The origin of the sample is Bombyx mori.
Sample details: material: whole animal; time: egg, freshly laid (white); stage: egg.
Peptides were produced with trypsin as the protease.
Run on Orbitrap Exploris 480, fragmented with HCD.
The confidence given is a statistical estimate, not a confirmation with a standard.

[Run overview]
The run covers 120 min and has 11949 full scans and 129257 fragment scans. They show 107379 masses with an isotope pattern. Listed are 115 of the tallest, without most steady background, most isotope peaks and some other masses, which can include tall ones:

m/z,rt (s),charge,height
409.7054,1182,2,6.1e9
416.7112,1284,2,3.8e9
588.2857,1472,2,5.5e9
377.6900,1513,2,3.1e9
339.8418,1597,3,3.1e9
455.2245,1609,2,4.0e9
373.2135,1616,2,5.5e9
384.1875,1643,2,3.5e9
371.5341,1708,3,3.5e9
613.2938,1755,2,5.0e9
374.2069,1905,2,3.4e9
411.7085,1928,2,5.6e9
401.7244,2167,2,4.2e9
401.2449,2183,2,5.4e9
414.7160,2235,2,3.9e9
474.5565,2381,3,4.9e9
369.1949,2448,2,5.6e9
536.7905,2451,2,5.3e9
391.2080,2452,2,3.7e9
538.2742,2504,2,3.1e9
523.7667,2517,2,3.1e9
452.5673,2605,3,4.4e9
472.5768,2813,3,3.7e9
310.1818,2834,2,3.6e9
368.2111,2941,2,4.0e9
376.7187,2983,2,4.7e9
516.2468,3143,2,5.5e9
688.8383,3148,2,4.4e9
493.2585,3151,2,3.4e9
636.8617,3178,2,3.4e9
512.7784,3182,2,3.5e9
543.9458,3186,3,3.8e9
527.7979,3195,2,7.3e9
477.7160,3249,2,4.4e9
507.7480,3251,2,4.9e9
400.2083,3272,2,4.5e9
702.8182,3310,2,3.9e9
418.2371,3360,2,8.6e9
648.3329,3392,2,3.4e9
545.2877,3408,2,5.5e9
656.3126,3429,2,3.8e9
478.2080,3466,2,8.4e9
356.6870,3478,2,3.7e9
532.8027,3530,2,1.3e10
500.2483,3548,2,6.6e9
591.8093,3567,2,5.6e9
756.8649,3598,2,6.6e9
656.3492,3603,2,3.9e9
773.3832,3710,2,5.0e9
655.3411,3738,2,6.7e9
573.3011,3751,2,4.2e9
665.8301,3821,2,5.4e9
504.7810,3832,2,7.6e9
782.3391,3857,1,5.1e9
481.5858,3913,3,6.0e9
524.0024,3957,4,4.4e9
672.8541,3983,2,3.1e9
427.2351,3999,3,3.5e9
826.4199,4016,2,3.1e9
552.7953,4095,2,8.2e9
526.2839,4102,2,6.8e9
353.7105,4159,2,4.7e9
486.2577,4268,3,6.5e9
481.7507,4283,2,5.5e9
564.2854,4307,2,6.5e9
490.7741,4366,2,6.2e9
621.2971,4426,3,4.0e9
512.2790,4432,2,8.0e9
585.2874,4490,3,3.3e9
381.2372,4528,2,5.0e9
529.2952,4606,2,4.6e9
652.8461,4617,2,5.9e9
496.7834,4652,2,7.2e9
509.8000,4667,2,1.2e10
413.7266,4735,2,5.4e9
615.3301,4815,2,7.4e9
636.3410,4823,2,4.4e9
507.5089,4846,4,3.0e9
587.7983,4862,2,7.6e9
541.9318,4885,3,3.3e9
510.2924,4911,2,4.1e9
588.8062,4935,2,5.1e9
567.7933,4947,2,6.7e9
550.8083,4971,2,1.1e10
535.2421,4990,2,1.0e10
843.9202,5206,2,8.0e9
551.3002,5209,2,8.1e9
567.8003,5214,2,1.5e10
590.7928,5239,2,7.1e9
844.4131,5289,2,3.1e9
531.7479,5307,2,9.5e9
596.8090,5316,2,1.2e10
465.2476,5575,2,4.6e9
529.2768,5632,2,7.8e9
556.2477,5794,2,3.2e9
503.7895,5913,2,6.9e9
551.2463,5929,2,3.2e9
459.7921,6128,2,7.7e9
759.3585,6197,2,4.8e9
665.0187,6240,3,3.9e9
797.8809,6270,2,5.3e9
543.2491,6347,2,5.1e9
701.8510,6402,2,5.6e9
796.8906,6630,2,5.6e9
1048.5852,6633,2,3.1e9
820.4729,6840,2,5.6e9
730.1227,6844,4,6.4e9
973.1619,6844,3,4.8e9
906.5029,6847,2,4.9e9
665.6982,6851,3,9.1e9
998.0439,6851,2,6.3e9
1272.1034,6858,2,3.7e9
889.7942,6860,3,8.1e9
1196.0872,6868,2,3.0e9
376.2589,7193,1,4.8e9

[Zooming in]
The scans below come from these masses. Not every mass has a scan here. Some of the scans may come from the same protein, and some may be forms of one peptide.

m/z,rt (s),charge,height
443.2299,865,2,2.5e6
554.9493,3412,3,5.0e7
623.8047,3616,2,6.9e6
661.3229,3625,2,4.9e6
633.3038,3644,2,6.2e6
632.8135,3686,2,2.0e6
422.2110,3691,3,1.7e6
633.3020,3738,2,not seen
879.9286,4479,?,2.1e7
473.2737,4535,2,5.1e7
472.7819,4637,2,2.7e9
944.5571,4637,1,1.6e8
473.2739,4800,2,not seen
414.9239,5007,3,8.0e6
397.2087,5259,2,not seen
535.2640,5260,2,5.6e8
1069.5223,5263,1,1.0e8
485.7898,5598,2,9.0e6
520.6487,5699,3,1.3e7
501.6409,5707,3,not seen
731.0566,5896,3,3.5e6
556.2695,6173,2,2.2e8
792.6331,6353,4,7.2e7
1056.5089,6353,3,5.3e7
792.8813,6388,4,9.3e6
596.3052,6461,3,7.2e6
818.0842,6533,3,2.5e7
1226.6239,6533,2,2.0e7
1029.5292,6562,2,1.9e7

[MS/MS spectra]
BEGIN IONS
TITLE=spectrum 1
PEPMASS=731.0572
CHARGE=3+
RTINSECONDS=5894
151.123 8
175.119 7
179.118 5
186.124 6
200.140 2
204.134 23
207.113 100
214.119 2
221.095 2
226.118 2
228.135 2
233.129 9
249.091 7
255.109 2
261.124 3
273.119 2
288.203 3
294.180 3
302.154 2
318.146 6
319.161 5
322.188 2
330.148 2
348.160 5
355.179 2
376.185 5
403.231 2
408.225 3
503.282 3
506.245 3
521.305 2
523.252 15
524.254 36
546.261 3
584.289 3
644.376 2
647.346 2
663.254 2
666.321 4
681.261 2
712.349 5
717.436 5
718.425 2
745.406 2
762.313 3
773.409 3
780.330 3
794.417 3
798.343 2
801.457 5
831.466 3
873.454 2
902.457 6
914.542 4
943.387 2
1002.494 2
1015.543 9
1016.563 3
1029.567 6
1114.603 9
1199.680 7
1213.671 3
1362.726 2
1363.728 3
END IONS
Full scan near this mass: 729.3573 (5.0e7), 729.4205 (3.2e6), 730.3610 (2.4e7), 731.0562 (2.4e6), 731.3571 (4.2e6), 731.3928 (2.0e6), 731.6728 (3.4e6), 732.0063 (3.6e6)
Peaks accounted for:
y2	294.180
y3	408.225
y4	521.305
y6	717.436
y7	831.466
y17++	1016.563
b3	273.119
b3-H2O	255.109
Proposed peptide: GTNVNLEFENKLNPVINFK picked at isotope +1
ID confidence: 80%
Source protein: Apolipophorin protein (I, G1UIS8), if the peptide is right

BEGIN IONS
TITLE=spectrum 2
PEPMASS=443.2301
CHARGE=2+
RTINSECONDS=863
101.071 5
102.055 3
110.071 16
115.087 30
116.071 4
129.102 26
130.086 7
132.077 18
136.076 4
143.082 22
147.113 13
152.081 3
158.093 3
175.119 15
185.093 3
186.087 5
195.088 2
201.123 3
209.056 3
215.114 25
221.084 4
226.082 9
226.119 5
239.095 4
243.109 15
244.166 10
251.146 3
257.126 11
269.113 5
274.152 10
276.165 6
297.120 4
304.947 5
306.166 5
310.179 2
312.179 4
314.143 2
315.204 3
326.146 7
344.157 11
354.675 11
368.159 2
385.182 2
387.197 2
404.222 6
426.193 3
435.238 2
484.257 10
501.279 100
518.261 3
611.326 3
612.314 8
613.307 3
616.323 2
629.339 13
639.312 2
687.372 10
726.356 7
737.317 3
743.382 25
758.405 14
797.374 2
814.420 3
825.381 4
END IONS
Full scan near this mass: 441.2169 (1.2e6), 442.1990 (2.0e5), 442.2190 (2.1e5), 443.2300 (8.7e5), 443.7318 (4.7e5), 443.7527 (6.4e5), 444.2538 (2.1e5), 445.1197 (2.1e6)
Peaks accounted for:
y1	175.119
y2	276.165
y3	404.222
y4	501.279
y4++	251.146
y5	629.339
y6	743.382
y7	814.420
b2	143.082
b3	257.126
b4	385.182
y1-NH3	158.093
y3-NH3	387.197
y4-NH3	484.257
y5-H2O	611.326
y5-NH3	612.314
y5-H2O++	306.166
y6-NH3	726.356
b4-NH3	368.159
a2	115.087
internal AN	186.087
internal NQ-CO	215.114
internal QP	226.119
internal NQ	243.109
imm Q	101.071
Proposed peptide: AANQPQTR
ID confidence: 99%
Source protein: Apolipophorin protein (I, G1UIS8)

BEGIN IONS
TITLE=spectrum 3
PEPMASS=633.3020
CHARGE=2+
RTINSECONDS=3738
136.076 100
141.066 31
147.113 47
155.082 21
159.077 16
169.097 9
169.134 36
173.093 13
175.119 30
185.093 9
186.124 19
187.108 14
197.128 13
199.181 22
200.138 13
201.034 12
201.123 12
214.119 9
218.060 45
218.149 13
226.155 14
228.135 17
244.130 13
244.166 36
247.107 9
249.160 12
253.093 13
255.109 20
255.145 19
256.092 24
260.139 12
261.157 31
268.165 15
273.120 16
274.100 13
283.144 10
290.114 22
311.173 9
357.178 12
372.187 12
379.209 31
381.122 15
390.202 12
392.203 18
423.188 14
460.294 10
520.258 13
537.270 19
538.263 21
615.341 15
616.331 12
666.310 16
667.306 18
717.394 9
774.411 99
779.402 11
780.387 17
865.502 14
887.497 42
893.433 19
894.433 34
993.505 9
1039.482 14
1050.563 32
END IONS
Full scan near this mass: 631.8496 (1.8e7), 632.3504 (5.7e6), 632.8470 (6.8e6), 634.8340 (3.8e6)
Peaks accounted for:
y1	147.113
y2	261.157
y3	390.202
y4	537.270
y5	666.310
y6	779.402
y7	894.433
y8	993.505
b2	159.077
b3	273.120
b4	372.187
y2-NH3	244.130
b2-H2O	141.066
b3-H2O	255.109
b3-NH3	256.092
Proposed peptide: GTNVN[Deamidated]LEFENK
ID confidence: 95%
Source protein: Apolipophorin protein (I, G1UIS8)

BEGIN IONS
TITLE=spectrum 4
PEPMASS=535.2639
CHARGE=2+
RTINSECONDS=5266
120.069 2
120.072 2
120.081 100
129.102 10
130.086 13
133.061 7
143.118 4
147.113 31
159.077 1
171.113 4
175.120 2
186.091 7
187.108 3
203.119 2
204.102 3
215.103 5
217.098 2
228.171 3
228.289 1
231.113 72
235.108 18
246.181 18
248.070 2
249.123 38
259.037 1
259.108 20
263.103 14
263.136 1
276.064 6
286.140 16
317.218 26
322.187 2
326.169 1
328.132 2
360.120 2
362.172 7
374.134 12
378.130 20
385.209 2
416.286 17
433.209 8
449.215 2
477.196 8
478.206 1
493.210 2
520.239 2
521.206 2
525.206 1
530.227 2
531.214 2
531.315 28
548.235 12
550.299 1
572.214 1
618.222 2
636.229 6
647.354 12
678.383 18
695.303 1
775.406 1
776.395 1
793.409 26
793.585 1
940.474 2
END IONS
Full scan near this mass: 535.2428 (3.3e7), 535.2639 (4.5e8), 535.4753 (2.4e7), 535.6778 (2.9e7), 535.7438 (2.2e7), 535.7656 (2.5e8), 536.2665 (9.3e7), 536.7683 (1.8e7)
Peaks accounted for:
y1	147.113
y2	246.181
y3	317.218
y4	416.286
y5	531.315
y6	678.383
y7	793.409
y8	940.474
y1-H2O	129.102
y1-NH3	130.086
y2-H2O	228.171
y7-H2O	775.406
b2-H2O	259.108
b3-H2O	374.134
b4-H2O	521.206
b5-H2O	636.229
a2	249.123
internal VA-CO	143.118
internal VA	171.113
internal DV-CO	187.108
internal DV	215.103
internal FD-CO	235.108
internal FD	263.103
internal DVA	286.140
internal FDV	362.172
internal DFD	378.130
internal DVAV	385.209
internal FDVA	433.209
internal DFDV	477.196
imm F	120.081
Proposed peptide: EFDFDVAVK
ID confidence: 99%
Source protein: Apolipophorin protein (I, G1UIS8)

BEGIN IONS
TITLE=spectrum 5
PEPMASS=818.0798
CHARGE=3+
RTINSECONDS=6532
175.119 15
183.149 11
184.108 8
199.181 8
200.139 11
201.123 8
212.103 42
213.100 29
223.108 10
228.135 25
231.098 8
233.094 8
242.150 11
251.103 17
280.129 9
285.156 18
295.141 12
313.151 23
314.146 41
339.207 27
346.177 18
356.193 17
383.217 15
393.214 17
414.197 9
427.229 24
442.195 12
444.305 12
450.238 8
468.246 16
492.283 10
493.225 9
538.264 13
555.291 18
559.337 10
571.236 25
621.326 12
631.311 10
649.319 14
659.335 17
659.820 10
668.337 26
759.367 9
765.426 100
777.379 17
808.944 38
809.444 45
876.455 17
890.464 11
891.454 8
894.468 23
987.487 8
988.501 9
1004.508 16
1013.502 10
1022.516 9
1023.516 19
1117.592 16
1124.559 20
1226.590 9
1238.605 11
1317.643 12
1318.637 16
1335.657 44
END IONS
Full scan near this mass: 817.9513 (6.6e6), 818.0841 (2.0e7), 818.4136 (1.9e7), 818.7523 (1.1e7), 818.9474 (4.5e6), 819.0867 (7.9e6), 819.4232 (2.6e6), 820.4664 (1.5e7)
Peaks accounted for:
y2	213.100
y3	314.146
y4	427.229
y5	555.291
y7	765.426
y7++	383.217
y8	894.468
y9	1023.516
y10	1124.559
y11	1238.605
y12	1335.657
y12++	668.337
b2	251.103
b4	493.225
b6	649.319
b7	777.379
b8	890.464
b9	1004.508
b10	1117.592
y5-NH3	538.264
y8-H2O	876.455
y12-H2O	1317.643
y12-NH3	1318.637
y12-NH3++	659.820
b2-H2O	233.094
b3-H2O	346.177
b6-H2O	631.311
b7-H2O	759.367
b9-NH3	987.487
a2	223.108
a6	621.326
internal PN-CO	184.108
internal VQ-CO	200.139
internal SL	201.123
internal PN	212.103
internal VQ	228.135
internal TE	231.098
internal QI	242.150
internal GVQ	285.156
internal PNT-H2O	295.141
internal PNT	313.151
internal QIN	356.193
internal EGVQ	414.197
internal PNTE	442.195
internal EPLQ	468.246
internal PNTEE	571.236
Proposed peptide: YSLEGVQINLPNTEEPLQITGH
ID confidence: 99%
Source protein: Apolipophorin protein (I, G1UIS8)

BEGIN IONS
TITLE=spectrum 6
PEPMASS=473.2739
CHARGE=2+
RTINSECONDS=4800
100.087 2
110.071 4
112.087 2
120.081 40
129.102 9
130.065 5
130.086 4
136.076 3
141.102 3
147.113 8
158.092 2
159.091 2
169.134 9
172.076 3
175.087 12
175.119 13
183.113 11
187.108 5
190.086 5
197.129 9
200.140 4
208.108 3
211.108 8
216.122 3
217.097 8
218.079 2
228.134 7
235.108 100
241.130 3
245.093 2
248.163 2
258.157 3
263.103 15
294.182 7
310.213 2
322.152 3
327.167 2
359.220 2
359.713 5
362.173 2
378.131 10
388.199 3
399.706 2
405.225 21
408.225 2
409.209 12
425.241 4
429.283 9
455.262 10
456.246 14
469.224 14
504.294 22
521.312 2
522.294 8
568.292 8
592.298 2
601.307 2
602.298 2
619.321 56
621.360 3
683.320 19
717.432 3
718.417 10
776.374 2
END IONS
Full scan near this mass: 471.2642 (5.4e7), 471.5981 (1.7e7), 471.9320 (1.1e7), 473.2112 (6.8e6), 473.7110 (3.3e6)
Peaks accounted for:
y1	147.113
y2	294.182
y3	409.209
y4	522.294
y5	621.360
y6	718.417
y6++	359.713
b2	228.134
y1-H2O	129.102
y1-NH3	130.086
b2-NH3	211.108
a2	200.140
internal PVI	310.213
internal PVIN[Deamidated]	425.241
imm F	120.081
Proposed peptide: LNPVIN[Deamidated]FK
ID confidence: 95%
Source protein: Apolipophorin protein (I, G1UIS8)

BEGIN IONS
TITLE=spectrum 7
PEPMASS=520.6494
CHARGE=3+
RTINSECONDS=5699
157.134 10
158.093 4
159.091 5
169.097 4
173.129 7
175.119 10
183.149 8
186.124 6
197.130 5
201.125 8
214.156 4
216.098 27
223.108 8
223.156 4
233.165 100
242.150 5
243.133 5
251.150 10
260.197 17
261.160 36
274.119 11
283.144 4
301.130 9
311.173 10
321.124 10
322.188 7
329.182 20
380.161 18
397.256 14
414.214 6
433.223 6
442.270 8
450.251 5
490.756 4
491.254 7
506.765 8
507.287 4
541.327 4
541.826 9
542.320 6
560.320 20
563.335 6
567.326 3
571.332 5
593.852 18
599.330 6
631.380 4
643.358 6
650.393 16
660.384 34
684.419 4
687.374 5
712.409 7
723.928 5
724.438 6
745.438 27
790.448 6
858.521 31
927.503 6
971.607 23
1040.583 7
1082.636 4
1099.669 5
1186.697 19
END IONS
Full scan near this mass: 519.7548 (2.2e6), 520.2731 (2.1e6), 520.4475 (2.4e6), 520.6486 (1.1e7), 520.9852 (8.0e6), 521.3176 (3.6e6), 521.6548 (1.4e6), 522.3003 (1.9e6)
Peaks accounted for:
y2	260.197
y3	397.256
y4	560.320
y5	745.438
y6	858.521
y7	971.607
y8	1099.669
y9	1186.697
y9++	593.852
y10++	650.393
y11++	723.928
b2	261.160
y8-NH3	1082.636
y8-NH3++	541.826
a2	233.165
internal LS-CO	173.129
internal LS	201.125
internal QL-CO	214.156
internal SQ	216.098
internal HI-CO	223.156
internal QL	242.150
internal HI	251.150
internal YH	301.130
internal LSQ-H2O	311.173
internal LSQ	329.182
internal YHI	414.214
internal LSQL	442.270
internal LK[Carbamidomethyl]YH	599.330
Proposed peptide: IFLSQLLK[Carbamidomethyl]YHIK
ID confidence: 90%
Source protein: Apolipophorin protein (I, G1UIS8)

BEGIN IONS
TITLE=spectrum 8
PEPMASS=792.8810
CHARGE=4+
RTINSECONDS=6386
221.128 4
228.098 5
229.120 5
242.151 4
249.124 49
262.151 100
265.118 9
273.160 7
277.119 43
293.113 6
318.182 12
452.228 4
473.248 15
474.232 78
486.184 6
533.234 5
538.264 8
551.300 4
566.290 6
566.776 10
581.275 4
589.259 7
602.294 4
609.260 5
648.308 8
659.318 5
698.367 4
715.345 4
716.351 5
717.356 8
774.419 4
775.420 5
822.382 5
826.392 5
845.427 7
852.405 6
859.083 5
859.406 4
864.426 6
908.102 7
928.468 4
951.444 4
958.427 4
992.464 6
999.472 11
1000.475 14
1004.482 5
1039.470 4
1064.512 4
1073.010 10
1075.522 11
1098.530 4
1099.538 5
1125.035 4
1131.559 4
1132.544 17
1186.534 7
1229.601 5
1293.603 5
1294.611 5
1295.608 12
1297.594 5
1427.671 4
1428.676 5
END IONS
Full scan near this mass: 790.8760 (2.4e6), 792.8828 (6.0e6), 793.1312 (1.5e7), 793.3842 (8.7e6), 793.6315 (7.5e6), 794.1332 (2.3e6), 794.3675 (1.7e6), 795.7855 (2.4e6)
Peaks accounted for:
y2	262.151
y4	474.232
y5	589.259
y6	717.356
y7	864.426
y9	1075.522
y9++	538.264
y10	1132.544
y10++	566.776
y11	1295.608
y11++	648.308
y14++	826.392
y17++	1004.482
y18++	1073.010
y22+++	859.083
y23+++	908.102
b3	318.182
internal FT-CO	221.128
internal ID	229.120
internal LQ	242.151
internal FT	249.124
internal FE	277.119
internal PNFKD	602.294
Proposed peptide: GIFEFTDTIHNEIDLQYGPNFKDPN[Deamidated]SR
ID confidence: 98%
Source protein: Apolipophorin protein (I, G1UIS8)

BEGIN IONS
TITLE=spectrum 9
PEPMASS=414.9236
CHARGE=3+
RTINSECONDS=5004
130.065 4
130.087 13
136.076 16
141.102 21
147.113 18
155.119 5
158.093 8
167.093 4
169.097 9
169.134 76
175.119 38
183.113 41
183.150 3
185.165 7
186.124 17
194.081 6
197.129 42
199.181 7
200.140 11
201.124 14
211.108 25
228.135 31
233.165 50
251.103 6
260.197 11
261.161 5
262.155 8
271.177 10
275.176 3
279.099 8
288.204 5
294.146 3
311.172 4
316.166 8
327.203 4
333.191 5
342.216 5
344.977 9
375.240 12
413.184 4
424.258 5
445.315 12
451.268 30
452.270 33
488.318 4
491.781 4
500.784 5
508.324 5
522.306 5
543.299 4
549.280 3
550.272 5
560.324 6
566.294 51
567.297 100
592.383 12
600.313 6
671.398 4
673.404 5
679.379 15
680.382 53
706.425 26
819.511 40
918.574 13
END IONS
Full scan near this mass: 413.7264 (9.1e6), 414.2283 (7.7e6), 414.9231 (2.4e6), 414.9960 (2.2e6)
Compared with scan 6, the neutral mass is about 297.22 Da heavier. Recurring here: scan 6's b2 and y1. Shifted by that mass, divided by the ion's charge: that scan's y3 to 706.425 (y5 here), y4 to 819.511 (y6 here), y5 to 918.574 (y7 here), y6++ to 508.324 (y8++ here).
Peaks accounted for:
y1	147.113
y2	260.197
y3	445.315
y4	592.383
y5	706.425
y6	819.511
y7	918.574
y8++	508.324
b2	228.135
b4	424.258
y1-NH3	130.087
b2-NH3	211.108
a2	200.140
internal NPV	311.172
internal VIN	327.203
internal INFK[Carbamidomethyl]	560.324
Proposed peptide: LNPVINFK[Carbamidomethyl]LK
ID confidence: 90%
Source protein: Apolipophorin protein (I, G1UIS8)

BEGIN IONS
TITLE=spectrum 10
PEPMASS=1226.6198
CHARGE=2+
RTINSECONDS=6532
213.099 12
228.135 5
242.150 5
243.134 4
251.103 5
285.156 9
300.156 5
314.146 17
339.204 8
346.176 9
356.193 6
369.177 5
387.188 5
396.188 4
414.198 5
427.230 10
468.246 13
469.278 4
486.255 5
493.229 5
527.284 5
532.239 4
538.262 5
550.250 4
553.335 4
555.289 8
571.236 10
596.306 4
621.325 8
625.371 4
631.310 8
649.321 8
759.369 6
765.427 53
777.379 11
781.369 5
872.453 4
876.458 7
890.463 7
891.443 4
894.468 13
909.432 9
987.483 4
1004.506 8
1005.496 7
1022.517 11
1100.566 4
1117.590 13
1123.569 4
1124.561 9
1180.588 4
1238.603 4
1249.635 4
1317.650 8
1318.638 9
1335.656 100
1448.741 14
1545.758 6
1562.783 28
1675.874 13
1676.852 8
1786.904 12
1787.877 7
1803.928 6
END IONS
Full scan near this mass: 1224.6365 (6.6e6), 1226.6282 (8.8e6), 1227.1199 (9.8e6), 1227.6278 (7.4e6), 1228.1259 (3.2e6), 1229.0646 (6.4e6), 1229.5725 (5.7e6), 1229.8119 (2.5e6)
Same neutral mass as scan 5, at another charge and at about the same time. Shared peaks include that scan's y3, y4, y5, y7, y8, y10, y11 and y12.
Peaks accounted for:
y2	213.099
y3	314.146
y4	427.230
y5	555.289
y7	765.427
y8	894.468
y10	1124.561
y11	1238.603
y12	1335.656
y13	1448.741
y14	1562.783
y15	1675.874
y16	1803.928
b2	251.103
b4	493.229
b5	550.250
b6	649.321
b7	777.379
b8	890.463
b9	1004.506
b10	1117.590
y5-NH3	538.262
y8-H2O	876.458
y9-H2O	1005.496
y12-H2O	1317.650
y12-NH3	1318.638
y14-NH3	1545.758
y16-NH3	1786.904
b3-H2O	346.176
b5-H2O	532.239
b6-H2O	631.310
b7-H2O	759.369
b8-H2O	872.453
b9-NH3	987.483
b10-NH3	1100.566
a6	621.325
internal VQ	228.135
internal QI	242.150
internal LE	243.134
internal GVQ	285.156
internal LEG	300.156
internal PLQ	339.204
internal QIN	356.193
internal SLEG	387.188
internal EGVQ	414.198
internal EPLQ	468.246
internal QINL	469.278
internal PLQIT	553.335
internal PNTEE	571.236
Proposed peptide: YSLEGVQINLPNTEEPLQITGH
ID confidence: 99%
Source protein: Apolipophorin protein (I, G1UIS8)

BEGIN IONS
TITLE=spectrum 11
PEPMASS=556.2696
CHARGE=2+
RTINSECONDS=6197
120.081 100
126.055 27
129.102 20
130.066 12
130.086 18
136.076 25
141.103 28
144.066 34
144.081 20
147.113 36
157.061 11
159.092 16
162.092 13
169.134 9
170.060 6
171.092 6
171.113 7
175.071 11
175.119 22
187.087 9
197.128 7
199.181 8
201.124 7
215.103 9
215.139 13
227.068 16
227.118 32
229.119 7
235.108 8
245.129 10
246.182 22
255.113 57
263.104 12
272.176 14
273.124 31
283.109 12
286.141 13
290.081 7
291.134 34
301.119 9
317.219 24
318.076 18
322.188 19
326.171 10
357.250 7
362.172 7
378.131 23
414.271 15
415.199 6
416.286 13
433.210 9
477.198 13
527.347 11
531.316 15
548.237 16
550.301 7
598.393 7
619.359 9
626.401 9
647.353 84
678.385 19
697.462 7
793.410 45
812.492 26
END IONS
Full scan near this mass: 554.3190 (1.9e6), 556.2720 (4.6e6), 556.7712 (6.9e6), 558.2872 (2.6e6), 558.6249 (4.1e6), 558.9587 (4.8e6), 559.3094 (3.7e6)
Relative to scan 4, this peptide measures about 42.01 Da heavier. Shared peaks include scan 4's y1, y2, y3, y4, y5, y6 and y7.
Peaks accounted for:
y1	147.113
y2	246.182
y3	317.219
y4	416.286
y5	531.316
y6	678.385
y7	793.410
y1-H2O	129.102
y1-NH3	130.086
b2-H2O	301.119
a1	144.066
a2	291.134
internal DVA	286.141
internal FDV	362.172
internal DFD	378.131
internal FDVA	433.210
internal DFDV	477.198
imm F	120.081
Proposed peptide: [Acetyl]-EFDFDVAVK
ID confidence: 80%
Source protein: Apolipophorin protein (I, G1UIS8), if the peptide is right

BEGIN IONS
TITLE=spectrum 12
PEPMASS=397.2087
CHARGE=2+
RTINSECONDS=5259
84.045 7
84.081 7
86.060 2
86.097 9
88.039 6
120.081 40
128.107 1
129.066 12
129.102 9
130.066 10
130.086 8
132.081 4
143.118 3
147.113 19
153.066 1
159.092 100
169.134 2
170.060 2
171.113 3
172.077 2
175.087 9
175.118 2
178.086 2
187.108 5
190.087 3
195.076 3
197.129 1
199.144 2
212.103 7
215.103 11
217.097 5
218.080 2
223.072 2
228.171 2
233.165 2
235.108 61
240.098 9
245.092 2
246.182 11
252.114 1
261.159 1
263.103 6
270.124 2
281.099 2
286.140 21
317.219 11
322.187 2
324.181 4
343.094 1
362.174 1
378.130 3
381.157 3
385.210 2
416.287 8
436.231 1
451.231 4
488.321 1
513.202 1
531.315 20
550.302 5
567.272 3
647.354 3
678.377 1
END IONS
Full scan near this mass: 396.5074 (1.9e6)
Against scan 4, the neutral mass is about 276.11 Da lighter. Shared peaks include that scan's y1, y2, y3, y4, y5 and y6.
Peaks accounted for:
y1	147.113
y2	246.182
y3	317.219
y4	416.287
y5	531.315
y6	678.377
b2	263.103
b3	378.130
y1-H2O	129.102
y1-NH3	130.086
y2-H2O	228.171
b2-H2O	245.092
a1	88.039
a2	235.108
internal DVA	286.140
internal FDV	362.174
internal DVAV	385.210
imm K-NH3	84.081
imm F	120.081
Proposed peptide: DFDVAVK
ID confidence: 99%
Source protein: Apolipophorin protein (I, G1UIS8)

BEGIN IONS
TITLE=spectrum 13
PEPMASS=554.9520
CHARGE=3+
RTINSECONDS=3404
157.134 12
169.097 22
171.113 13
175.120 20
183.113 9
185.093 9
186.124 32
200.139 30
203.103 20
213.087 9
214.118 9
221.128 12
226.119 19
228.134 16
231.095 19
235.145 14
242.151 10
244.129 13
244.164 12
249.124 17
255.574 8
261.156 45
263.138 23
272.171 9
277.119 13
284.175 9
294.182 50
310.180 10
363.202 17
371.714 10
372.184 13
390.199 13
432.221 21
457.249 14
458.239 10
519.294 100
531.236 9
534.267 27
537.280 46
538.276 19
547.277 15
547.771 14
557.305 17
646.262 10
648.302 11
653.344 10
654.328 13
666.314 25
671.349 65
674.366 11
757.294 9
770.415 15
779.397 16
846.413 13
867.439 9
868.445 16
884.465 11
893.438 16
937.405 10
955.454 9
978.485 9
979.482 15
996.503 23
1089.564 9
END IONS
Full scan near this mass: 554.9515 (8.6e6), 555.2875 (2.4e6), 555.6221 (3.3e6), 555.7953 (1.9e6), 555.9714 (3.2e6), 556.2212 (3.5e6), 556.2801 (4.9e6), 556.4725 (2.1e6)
Against scan 3, the neutral mass is about 397.24 Da heavier. Recurring here: that scan's y2, y3, y5 and y6.
Peaks accounted for:
y2	261.156
y3	390.199
y5	666.314
y6	779.397
y7	893.438
b3	214.118
b6	557.305
b7	671.349
b8	770.415
b9	884.465
y2-NH3	244.129
y3-H2O	372.184
y5-H2O	648.302
b7-H2O	653.344
b7-NH3	654.328
b9-NH3	867.439
a3	186.124
internal K[Carbamidomethyl]GTN	458.239
Proposed peptide: GGVK[Carbamidomethyl]GTNVNLEFENK
ID confidence: 55%
Other candidates: [Carbamidomethyl]-GGVKGTNVNLEFENK (15%)
The fragments leave the site open.
Source protein: Apolipophorin protein (I, G1UIS8), if the peptide is right

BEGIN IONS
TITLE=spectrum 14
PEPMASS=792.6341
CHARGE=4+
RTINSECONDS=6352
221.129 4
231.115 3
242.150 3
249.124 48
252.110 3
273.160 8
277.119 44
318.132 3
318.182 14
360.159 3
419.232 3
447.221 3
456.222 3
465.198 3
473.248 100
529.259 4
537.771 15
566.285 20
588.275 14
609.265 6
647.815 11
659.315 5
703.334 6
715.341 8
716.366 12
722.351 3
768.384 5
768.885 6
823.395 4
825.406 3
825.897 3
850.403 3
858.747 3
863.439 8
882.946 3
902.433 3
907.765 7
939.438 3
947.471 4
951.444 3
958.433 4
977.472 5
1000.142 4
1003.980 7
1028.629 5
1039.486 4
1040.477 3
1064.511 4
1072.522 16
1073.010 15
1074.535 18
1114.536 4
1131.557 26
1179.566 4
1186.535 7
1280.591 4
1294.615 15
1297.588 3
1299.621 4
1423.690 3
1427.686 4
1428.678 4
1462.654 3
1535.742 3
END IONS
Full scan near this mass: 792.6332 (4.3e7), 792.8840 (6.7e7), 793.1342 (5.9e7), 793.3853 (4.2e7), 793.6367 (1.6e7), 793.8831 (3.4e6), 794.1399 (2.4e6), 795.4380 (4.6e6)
Relative to scan 8, this peptide measures about 0.99 Da lighter. The peaks in common include scan 8's b3. Moved by the same mass: scan 8's y4 to 473.248, y5 to 588.275, y6 to 716.366, y7 to 863.439, y9 to 1074.535.
Peaks accounted for:
y4	473.248
y5	588.275
y6	716.366
y7	863.439
y8	977.472
y9	1074.535
y9++	537.771
y10	1131.557
y10++	566.285
y11	1294.615
y11++	647.815
y13	1535.742
y13++	768.384
y14++	825.897
y17++	1003.980
y18++	1072.522
y18+++	715.341
y20++	1179.566
y22+++	858.747
y23+++	907.765
b3	318.182
b4	447.221
y4-NH3	456.222
y9-NH3++	529.259
y10-NH3	1114.536
y12-NH3++	703.334
a4	419.232
internal FT-CO	221.129
internal FT-H2O	231.115
internal LQ	242.150
internal FT	249.124
internal HN	252.110
internal FE	277.119
internal TDT	318.132
internal FTDT	465.198
y13++ iso1	768.885
Proposed peptide: GIFEFTDTIHNEIDLQYGPNFKDPNSR
ID confidence: 99%
Source protein: Apolipophorin protein (I, G1UIS8)

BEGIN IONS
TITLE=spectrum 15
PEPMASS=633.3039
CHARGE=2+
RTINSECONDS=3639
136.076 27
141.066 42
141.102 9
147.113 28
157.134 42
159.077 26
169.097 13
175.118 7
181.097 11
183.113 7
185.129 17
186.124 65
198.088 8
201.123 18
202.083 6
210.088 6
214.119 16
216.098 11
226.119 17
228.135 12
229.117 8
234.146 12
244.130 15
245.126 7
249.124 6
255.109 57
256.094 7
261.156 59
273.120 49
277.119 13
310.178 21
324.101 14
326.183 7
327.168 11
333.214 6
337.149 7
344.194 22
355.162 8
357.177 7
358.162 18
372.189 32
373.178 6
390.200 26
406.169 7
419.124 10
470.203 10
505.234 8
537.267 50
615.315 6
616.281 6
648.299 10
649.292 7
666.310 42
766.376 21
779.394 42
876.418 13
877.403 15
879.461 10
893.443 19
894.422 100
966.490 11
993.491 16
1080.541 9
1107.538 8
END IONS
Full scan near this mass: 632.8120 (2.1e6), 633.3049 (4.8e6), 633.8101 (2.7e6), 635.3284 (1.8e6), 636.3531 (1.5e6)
The same precursor as scan 3, but 2 min earlier. Recurring here: that scan's y1, y2, y3, y4, y5, y6, y7 and y8.
Peaks accounted for:
y1	147.113
y2	261.156
y3	390.200
y4	537.267
y5	666.310
y6	779.394
y7	894.422
y8	993.491
y9	1107.538
b2	159.077
b3	273.120
b4	372.189
b8	876.418
y2-NH3	244.130
y5-H2O	648.299
y7-NH3	877.403
b2-H2O	141.066
b3-H2O	255.109
b3-NH3	256.094
b4-NH3	355.162
a3	245.126
a4	344.194
internal NV-CO	186.124
internal TN-H2O	198.088
internal N[Deamidated]L-CO	201.123
internal NV	214.119
internal TN	216.098
internal N[Deamidated]L	229.117
internal EF-CO	249.124
internal EF	277.119
internal N[Deamidated]LE	358.162
internal N[Deamidated]LEF	505.234
Proposed peptide: GTNVN[Deamidated]LEFENK
ID confidence: 99%
Source protein: Apolipophorin protein (I, G1UIS8)

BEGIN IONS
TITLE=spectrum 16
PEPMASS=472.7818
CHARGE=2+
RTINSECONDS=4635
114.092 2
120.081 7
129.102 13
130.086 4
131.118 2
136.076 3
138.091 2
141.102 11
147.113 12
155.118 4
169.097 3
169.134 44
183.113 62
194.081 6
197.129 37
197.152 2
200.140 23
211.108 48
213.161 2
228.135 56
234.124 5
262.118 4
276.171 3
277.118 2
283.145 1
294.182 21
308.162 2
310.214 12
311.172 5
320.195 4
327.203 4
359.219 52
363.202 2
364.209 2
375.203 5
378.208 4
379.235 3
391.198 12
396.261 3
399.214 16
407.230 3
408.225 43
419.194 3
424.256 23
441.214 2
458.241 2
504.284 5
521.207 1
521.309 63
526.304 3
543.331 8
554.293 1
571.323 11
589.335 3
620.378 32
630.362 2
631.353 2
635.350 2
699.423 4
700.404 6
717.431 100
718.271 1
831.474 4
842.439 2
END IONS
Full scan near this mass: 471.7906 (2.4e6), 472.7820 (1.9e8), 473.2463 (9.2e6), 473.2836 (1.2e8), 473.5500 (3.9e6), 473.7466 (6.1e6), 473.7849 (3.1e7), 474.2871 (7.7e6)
Against scan 6, this peptide measures about 0.98 Da lighter. Shared peaks include that scan's b2, y1 and y2. Moved by the same mass, divided by the ion's charge: that scan's y3 to 408.225, y4 to 521.309, y5 to 620.378, y6 to 717.431, y6++ to 359.219.
Peaks accounted for:
y1	147.113
y2	294.182
y3	408.225
y4	521.309
y5	620.378
y6	717.431
y6++	359.219
y7	831.474
b2	228.135
b4	424.256
y1-H2O	129.102
y1-NH3	130.086
y2-H2O	276.171
y3-NH3	391.198
y4-NH3	504.284
y6-NH3	700.404
b2-NH3	211.108
b3-NH3	308.162
b4-NH3	407.230
a2	200.140
a4	396.261
internal PV-CO	169.134
internal PV	197.129
internal VI	213.161
internal NF-CO	234.124
internal NF	262.118
internal PVI	310.214
internal NPV	311.172
internal VIN	327.203
internal INF	375.203
internal PVINF	571.323
imm F	120.081
Proposed peptide: LNPVINFK
ID confidence: 99%
Source protein: Apolipophorin protein (I, G1UIS8)

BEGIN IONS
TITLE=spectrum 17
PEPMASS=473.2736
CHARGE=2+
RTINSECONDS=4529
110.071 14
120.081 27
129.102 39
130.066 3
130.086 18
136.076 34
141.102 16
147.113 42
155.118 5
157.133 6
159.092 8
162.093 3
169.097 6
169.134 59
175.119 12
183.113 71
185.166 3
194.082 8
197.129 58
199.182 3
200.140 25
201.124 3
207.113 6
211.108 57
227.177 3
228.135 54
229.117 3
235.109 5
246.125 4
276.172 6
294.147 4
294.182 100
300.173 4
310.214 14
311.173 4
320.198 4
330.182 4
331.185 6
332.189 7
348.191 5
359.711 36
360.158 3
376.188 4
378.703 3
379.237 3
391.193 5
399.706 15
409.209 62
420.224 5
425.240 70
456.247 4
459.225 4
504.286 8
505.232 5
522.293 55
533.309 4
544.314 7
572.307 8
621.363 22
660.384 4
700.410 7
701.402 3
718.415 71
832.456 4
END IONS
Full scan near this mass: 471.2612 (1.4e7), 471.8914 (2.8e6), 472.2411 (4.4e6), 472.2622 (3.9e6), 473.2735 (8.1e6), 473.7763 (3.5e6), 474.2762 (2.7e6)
Same precursor as scan 6, but 5 min earlier. Shared peaks include that scan's b2, y1, y2, y3, y4, y5, y6 and y6++.
Peaks accounted for:
y1	147.113
y2	294.182
y3	409.209
y4	522.293
y5	621.363
y6	718.415
y6++	359.711
y7	832.456
b2	228.135
y1-H2O	129.102
y1-NH3	130.086
y2-H2O	276.172
y4-H2O	504.286
b2-NH3	211.108
a2	200.140
internal PV-CO	169.134
internal PV	197.129
internal IN[Deamidated]-CO	201.124
internal IN[Deamidated]	229.117
internal PVI	310.214
internal NPV	311.173
internal IN[Deamidated]F	376.188
internal PVIN[Deamidated]	425.240
internal PVIN[Deamidated]F	572.307
imm F	120.081
Proposed peptide: LNPVIN[Deamidated]FK
ID confidence: 99%
Source protein: Apolipophorin protein (I, G1UIS8)

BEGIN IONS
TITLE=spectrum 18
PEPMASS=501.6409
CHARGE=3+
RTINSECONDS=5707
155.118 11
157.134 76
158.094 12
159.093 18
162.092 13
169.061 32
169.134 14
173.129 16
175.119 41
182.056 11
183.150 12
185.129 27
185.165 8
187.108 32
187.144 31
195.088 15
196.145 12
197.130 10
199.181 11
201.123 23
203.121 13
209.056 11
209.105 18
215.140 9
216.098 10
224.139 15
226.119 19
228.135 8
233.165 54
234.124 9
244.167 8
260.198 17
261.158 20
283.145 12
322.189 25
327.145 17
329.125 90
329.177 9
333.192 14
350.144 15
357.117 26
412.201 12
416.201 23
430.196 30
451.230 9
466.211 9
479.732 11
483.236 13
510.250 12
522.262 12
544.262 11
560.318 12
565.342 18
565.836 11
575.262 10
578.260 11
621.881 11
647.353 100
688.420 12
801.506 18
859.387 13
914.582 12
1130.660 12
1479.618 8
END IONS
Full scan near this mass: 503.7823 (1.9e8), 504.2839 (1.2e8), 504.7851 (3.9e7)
Against scan 7, the neutral mass is about 57.03 Da lighter. The peaks in common include that scan's b2, y2 and y4. Shifted by that mass, divided by the ion's charge: that scan's y5 to 688.420, y6 to 801.506, y7 to 914.582, y9++ to 565.342, y10++ to 621.881.
Peaks accounted for:
y2	260.198
y4	560.318
y5	688.420
y6	801.506
y7	914.582
y9++	565.342
y10++	621.881
b2	261.158
a2	233.165
Proposed peptide: IFLSQLLKYHIK
ID confidence: 90%
Source protein: Apolipophorin protein (I, G1UIS8)

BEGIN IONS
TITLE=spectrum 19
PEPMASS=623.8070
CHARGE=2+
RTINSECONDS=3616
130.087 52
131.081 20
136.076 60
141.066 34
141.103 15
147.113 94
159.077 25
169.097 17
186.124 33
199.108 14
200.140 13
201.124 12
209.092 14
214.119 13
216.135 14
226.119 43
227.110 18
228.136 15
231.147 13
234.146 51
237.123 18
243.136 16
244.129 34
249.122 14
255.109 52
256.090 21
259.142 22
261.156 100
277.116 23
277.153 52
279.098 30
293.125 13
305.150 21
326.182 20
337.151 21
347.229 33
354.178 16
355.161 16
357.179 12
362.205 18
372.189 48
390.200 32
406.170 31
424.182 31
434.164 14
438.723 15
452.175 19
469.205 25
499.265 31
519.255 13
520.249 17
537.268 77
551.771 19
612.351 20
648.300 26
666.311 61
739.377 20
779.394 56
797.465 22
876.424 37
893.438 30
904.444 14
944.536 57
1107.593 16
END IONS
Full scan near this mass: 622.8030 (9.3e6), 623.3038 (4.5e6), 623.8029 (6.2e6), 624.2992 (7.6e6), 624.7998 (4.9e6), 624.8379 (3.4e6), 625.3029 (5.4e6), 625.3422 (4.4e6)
Compared with scan 3, the neutral mass is about 18.99 Da lighter. Recurring here: that scan's y1, y2, y3, y4, y5 and y6.
Peaks accounted for:
y1	147.113
y2	261.156
y3	390.200
y4	537.268
y5	666.311
y6	779.394
y7	893.438
b2	141.066
b3	255.109
b4	354.178
y1-NH3	130.087
y2-NH3	244.129
y3-H2O	372.189
y4-H2O	519.255
y5-H2O	648.300
b4-NH3	337.151
a4	326.182
internal NV-CO	186.124
internal NL-CO	200.140
internal NV	214.119
internal NL	228.136
internal LE	243.136
internal EF-CO	249.122
internal EF	277.116
internal NLE	357.179
Proposed peptide: GT[Dehydrated]NVNLEFENK
ID confidence: 50%
Source protein: Apolipophorin protein (I, G1UIS8), if the peptide is right

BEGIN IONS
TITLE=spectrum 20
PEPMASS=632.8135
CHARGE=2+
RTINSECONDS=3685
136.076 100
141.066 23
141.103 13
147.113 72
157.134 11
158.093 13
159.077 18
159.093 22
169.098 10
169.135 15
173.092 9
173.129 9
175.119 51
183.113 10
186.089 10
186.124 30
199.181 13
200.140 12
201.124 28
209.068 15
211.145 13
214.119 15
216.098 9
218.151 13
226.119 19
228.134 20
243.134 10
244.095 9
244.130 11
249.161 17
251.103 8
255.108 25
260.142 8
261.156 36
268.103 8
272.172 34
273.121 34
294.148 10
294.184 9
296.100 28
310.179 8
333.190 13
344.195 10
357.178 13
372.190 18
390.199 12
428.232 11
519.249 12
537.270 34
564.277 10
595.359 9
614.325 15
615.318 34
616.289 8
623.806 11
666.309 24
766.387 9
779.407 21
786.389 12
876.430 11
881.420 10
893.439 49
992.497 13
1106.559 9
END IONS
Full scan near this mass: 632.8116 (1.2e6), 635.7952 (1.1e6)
Relative to scan 3, the neutral mass is about 0.98 Da lighter. The peaks in common include that scan's b3, b4, y1, y2, y3, y4, y5 and y6. Shifted by that mass: that scan's y7 to 893.439.
Peaks accounted for:
y1	147.113
y2	261.156
y3	390.199
y4	537.270
y5	666.309
y6	779.407
y7	893.439
y8	992.497
y9	1106.559
b2	159.077
b3	273.121
b4	372.190
y2-NH3	244.130
b2-H2O	141.066
b3-H2O	255.108
a4	344.195
p-H2O++	623.806
internal NLE	357.178
internal LEFE	519.249
Proposed peptide: GTNVNLEFENK
ID confidence: 99%
Source protein: Apolipophorin protein (I, G1UIS8)

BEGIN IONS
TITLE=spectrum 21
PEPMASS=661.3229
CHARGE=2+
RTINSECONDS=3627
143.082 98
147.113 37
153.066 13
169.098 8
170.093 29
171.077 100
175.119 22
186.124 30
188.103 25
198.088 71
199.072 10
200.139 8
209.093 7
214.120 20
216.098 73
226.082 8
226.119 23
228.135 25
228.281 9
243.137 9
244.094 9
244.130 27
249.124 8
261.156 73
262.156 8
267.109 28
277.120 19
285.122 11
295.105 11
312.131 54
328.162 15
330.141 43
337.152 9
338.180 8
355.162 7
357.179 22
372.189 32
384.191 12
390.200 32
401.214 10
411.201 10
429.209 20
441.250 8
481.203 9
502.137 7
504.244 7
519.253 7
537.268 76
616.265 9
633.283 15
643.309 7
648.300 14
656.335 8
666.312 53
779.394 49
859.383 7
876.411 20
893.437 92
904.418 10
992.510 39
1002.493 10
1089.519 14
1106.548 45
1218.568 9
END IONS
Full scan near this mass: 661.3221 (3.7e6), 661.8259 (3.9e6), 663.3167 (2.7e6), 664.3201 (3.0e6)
Against scan 20, the neutral mass is about 57.02 Da heavier. The peaks in common include scan 20's y2, y3, y4, y5, y6, y7, y8 and y9. Moved by the same mass: scan 20's b2 to 216.098, b3 to 330.141, b4 to 429.209.
Peaks accounted for:
y1	147.113
y2	261.156
y3	390.200
y4	537.268
y5	666.312
y6	779.394
y7	893.437
y8	992.510
y9	1106.548
b2	216.098
b3	330.141
b4	429.209
b6	656.335
y2-NH3	244.130
y3-H2O	372.189
y4-H2O	519.253
y5-H2O	648.300
y7-NH3	876.411
y9-NH3	1089.519
b2-H2O	198.088
b3-H2O	312.131
b4-H2O	411.201
a2	188.103
a4	401.214
internal NV-CO	186.124
internal NL-CO	200.139
internal NV	214.120
internal EN-H2O	226.082
internal NL	228.135
internal EN	244.094
internal EF-CO	249.124
internal EF	277.120
internal NVN	328.162
internal NLE	357.179
internal NVNL	441.250
internal NLEF	504.244
Proposed peptide: [Carbamidomethyl]-GTNVNLEFENK
ID confidence: 75%
Source protein: Apolipophorin protein (I, G1UIS8), if the peptide is right

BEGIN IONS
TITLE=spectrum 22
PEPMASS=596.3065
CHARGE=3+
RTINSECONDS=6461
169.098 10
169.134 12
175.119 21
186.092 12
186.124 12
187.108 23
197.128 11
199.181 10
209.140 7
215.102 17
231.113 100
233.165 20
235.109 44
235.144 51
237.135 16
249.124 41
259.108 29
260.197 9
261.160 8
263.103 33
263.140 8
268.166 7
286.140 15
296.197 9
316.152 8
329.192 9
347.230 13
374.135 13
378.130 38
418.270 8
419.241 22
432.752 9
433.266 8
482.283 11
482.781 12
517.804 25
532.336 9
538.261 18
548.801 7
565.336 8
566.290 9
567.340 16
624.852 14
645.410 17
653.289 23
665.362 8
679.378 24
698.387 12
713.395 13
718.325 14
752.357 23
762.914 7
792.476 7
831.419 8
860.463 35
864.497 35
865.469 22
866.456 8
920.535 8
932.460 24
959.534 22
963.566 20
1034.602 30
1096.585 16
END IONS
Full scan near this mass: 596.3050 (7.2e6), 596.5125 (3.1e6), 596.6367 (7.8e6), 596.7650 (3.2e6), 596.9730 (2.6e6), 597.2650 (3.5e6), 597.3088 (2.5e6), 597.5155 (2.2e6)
Relative to scan 4, the neutral mass is about 717.38 Da heavier. Moved by the same mass: that scan's y1 to 864.497 (y7 here), y2 to 963.566 (y8 here), y3 to 1034.602 (y9 here).
Peaks accounted for:
y2	260.197
y3	347.230
y4	418.270
y5	565.336
y6	679.378
y7	864.497
y7++	432.752
y8	963.566
y8++	482.283
y9	1034.602
y9++	517.804
y10++	567.340
y11++	624.852
y12++	698.387
b2-H2O	259.108
b3-H2O	374.135
a2	249.124
internal DVA	286.140
internal DFD	378.130
y8++ iso1	482.781
Proposed peptide: EFDFDVAVK[Carbamidomethyl]NFASLK
ID confidence: 90%
Source protein: Apolipophorin protein (I, G1UIS8)

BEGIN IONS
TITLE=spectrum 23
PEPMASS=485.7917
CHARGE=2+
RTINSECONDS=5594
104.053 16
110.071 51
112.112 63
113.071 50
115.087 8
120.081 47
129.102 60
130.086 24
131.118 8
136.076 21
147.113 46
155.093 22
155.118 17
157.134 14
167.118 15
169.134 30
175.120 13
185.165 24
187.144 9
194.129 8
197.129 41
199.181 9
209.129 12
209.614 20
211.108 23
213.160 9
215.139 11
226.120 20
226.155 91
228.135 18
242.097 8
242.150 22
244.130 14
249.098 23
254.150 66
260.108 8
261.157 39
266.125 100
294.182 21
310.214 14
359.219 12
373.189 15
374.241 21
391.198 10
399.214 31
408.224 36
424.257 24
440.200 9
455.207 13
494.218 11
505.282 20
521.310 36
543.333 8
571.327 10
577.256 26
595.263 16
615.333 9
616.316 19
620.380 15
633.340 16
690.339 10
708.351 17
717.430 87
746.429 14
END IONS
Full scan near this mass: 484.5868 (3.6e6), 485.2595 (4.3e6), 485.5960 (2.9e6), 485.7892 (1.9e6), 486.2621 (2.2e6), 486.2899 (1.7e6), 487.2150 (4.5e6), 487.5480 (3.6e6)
Relative to scan 16, this peptide measures about 26.02 Da heavier. Recurring here: scan 16's y1, y2, y3, y4, y5, y6 and y6++. Shifted by that mass: scan 16's b2 to 254.150.
Peaks accounted for:
y1	147.113
y2	294.182
y3	408.224
y4	521.310
y4++	261.157
y5	620.380
y6	717.430
y6++	359.219
b2	254.150
y1-H2O	129.102
y1-NH3	130.086
y3-NH3	391.198
a1	112.112
a2	226.155
internal PVI	310.214
internal NPVI	424.257
internal PVINF	571.327
imm F	120.081
Proposed peptide: [Delta:H(2)C(2)]-LNPVINFK
ID confidence: 85%
Source protein: Apolipophorin protein (I, G1UIS8)

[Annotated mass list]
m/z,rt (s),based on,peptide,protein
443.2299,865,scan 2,AANQPQTR,I
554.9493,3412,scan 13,GGVK[Carbamidomethyl]GTNVNLEFENK (uncertain),"I, if the peptide is right"
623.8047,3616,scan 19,GT[Dehydrated]NVNLEFENK (uncertain),"I, if the peptide is right"
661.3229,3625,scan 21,[Carbamidomethyl]-GTNVNLEFENK (uncertain),"I, if the peptide is right"
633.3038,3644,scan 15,GTNVN[Deamidated]LEFENK,I
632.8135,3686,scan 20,GTNVNLEFENK,I
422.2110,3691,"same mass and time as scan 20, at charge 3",GTNVNLEFENK,I
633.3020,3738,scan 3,GTNVN[Deamidated]LEFENK,I
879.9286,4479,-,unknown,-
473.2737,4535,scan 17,LNPVIN[Deamidated]FK,I
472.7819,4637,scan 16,LNPVINFK,I
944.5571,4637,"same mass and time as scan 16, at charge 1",LNPVINFK,I
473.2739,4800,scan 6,LNPVIN[Deamidated]FK,I
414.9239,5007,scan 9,LNPVINFK[Carbamidomethyl]LK,I
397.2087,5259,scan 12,DFDVAVK,I
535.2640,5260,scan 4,EFDFDVAVK,I
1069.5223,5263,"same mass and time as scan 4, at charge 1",EFDFDVAVK,I
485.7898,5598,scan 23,[Delta:H(2)C(2)]-LNPVINFK,I
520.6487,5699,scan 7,IFLSQLLK[Carbamidomethyl]YHIK,I
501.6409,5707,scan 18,IFLSQLLKYHIK,I
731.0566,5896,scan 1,GTNVNLEFENKLNPVINFK picked at isotope +1 (uncertain),"I, if the peptide is right"
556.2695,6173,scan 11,[Acetyl]-EFDFDVAVK (uncertain),"I, if the peptide is right"
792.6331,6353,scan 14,GIFEFTDTIHNEIDLQYGPNFKDPNSR,I
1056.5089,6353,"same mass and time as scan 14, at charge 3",GIFEFTDTIHNEIDLQYGPNFKDPNSR,I
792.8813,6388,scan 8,GIFEFTDTIHNEIDLQYGPNFKDPN[Deamidated]SR,I
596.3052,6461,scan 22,EFDFDVAVK[Carbamidomethyl]NFASLK,I
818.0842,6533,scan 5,YSLEGVQINLPNTEEPLQITGH,I
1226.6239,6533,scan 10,YSLEGVQINLPNTEEPLQITGH,I
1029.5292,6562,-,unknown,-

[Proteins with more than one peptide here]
- Scans 2, 3, 4, 5, 6, 7, 8, 9, 10, 12, 14, 15, 16, 17, 18, 20, 22 and 23: 10 peptides of Apolipophorin protein (I, G1UIS8). These scans cover residues 1134-1178 and 1183-1242 of its 3317 residues. Scans 1, 11, 13, 19 and 21 may belong here too.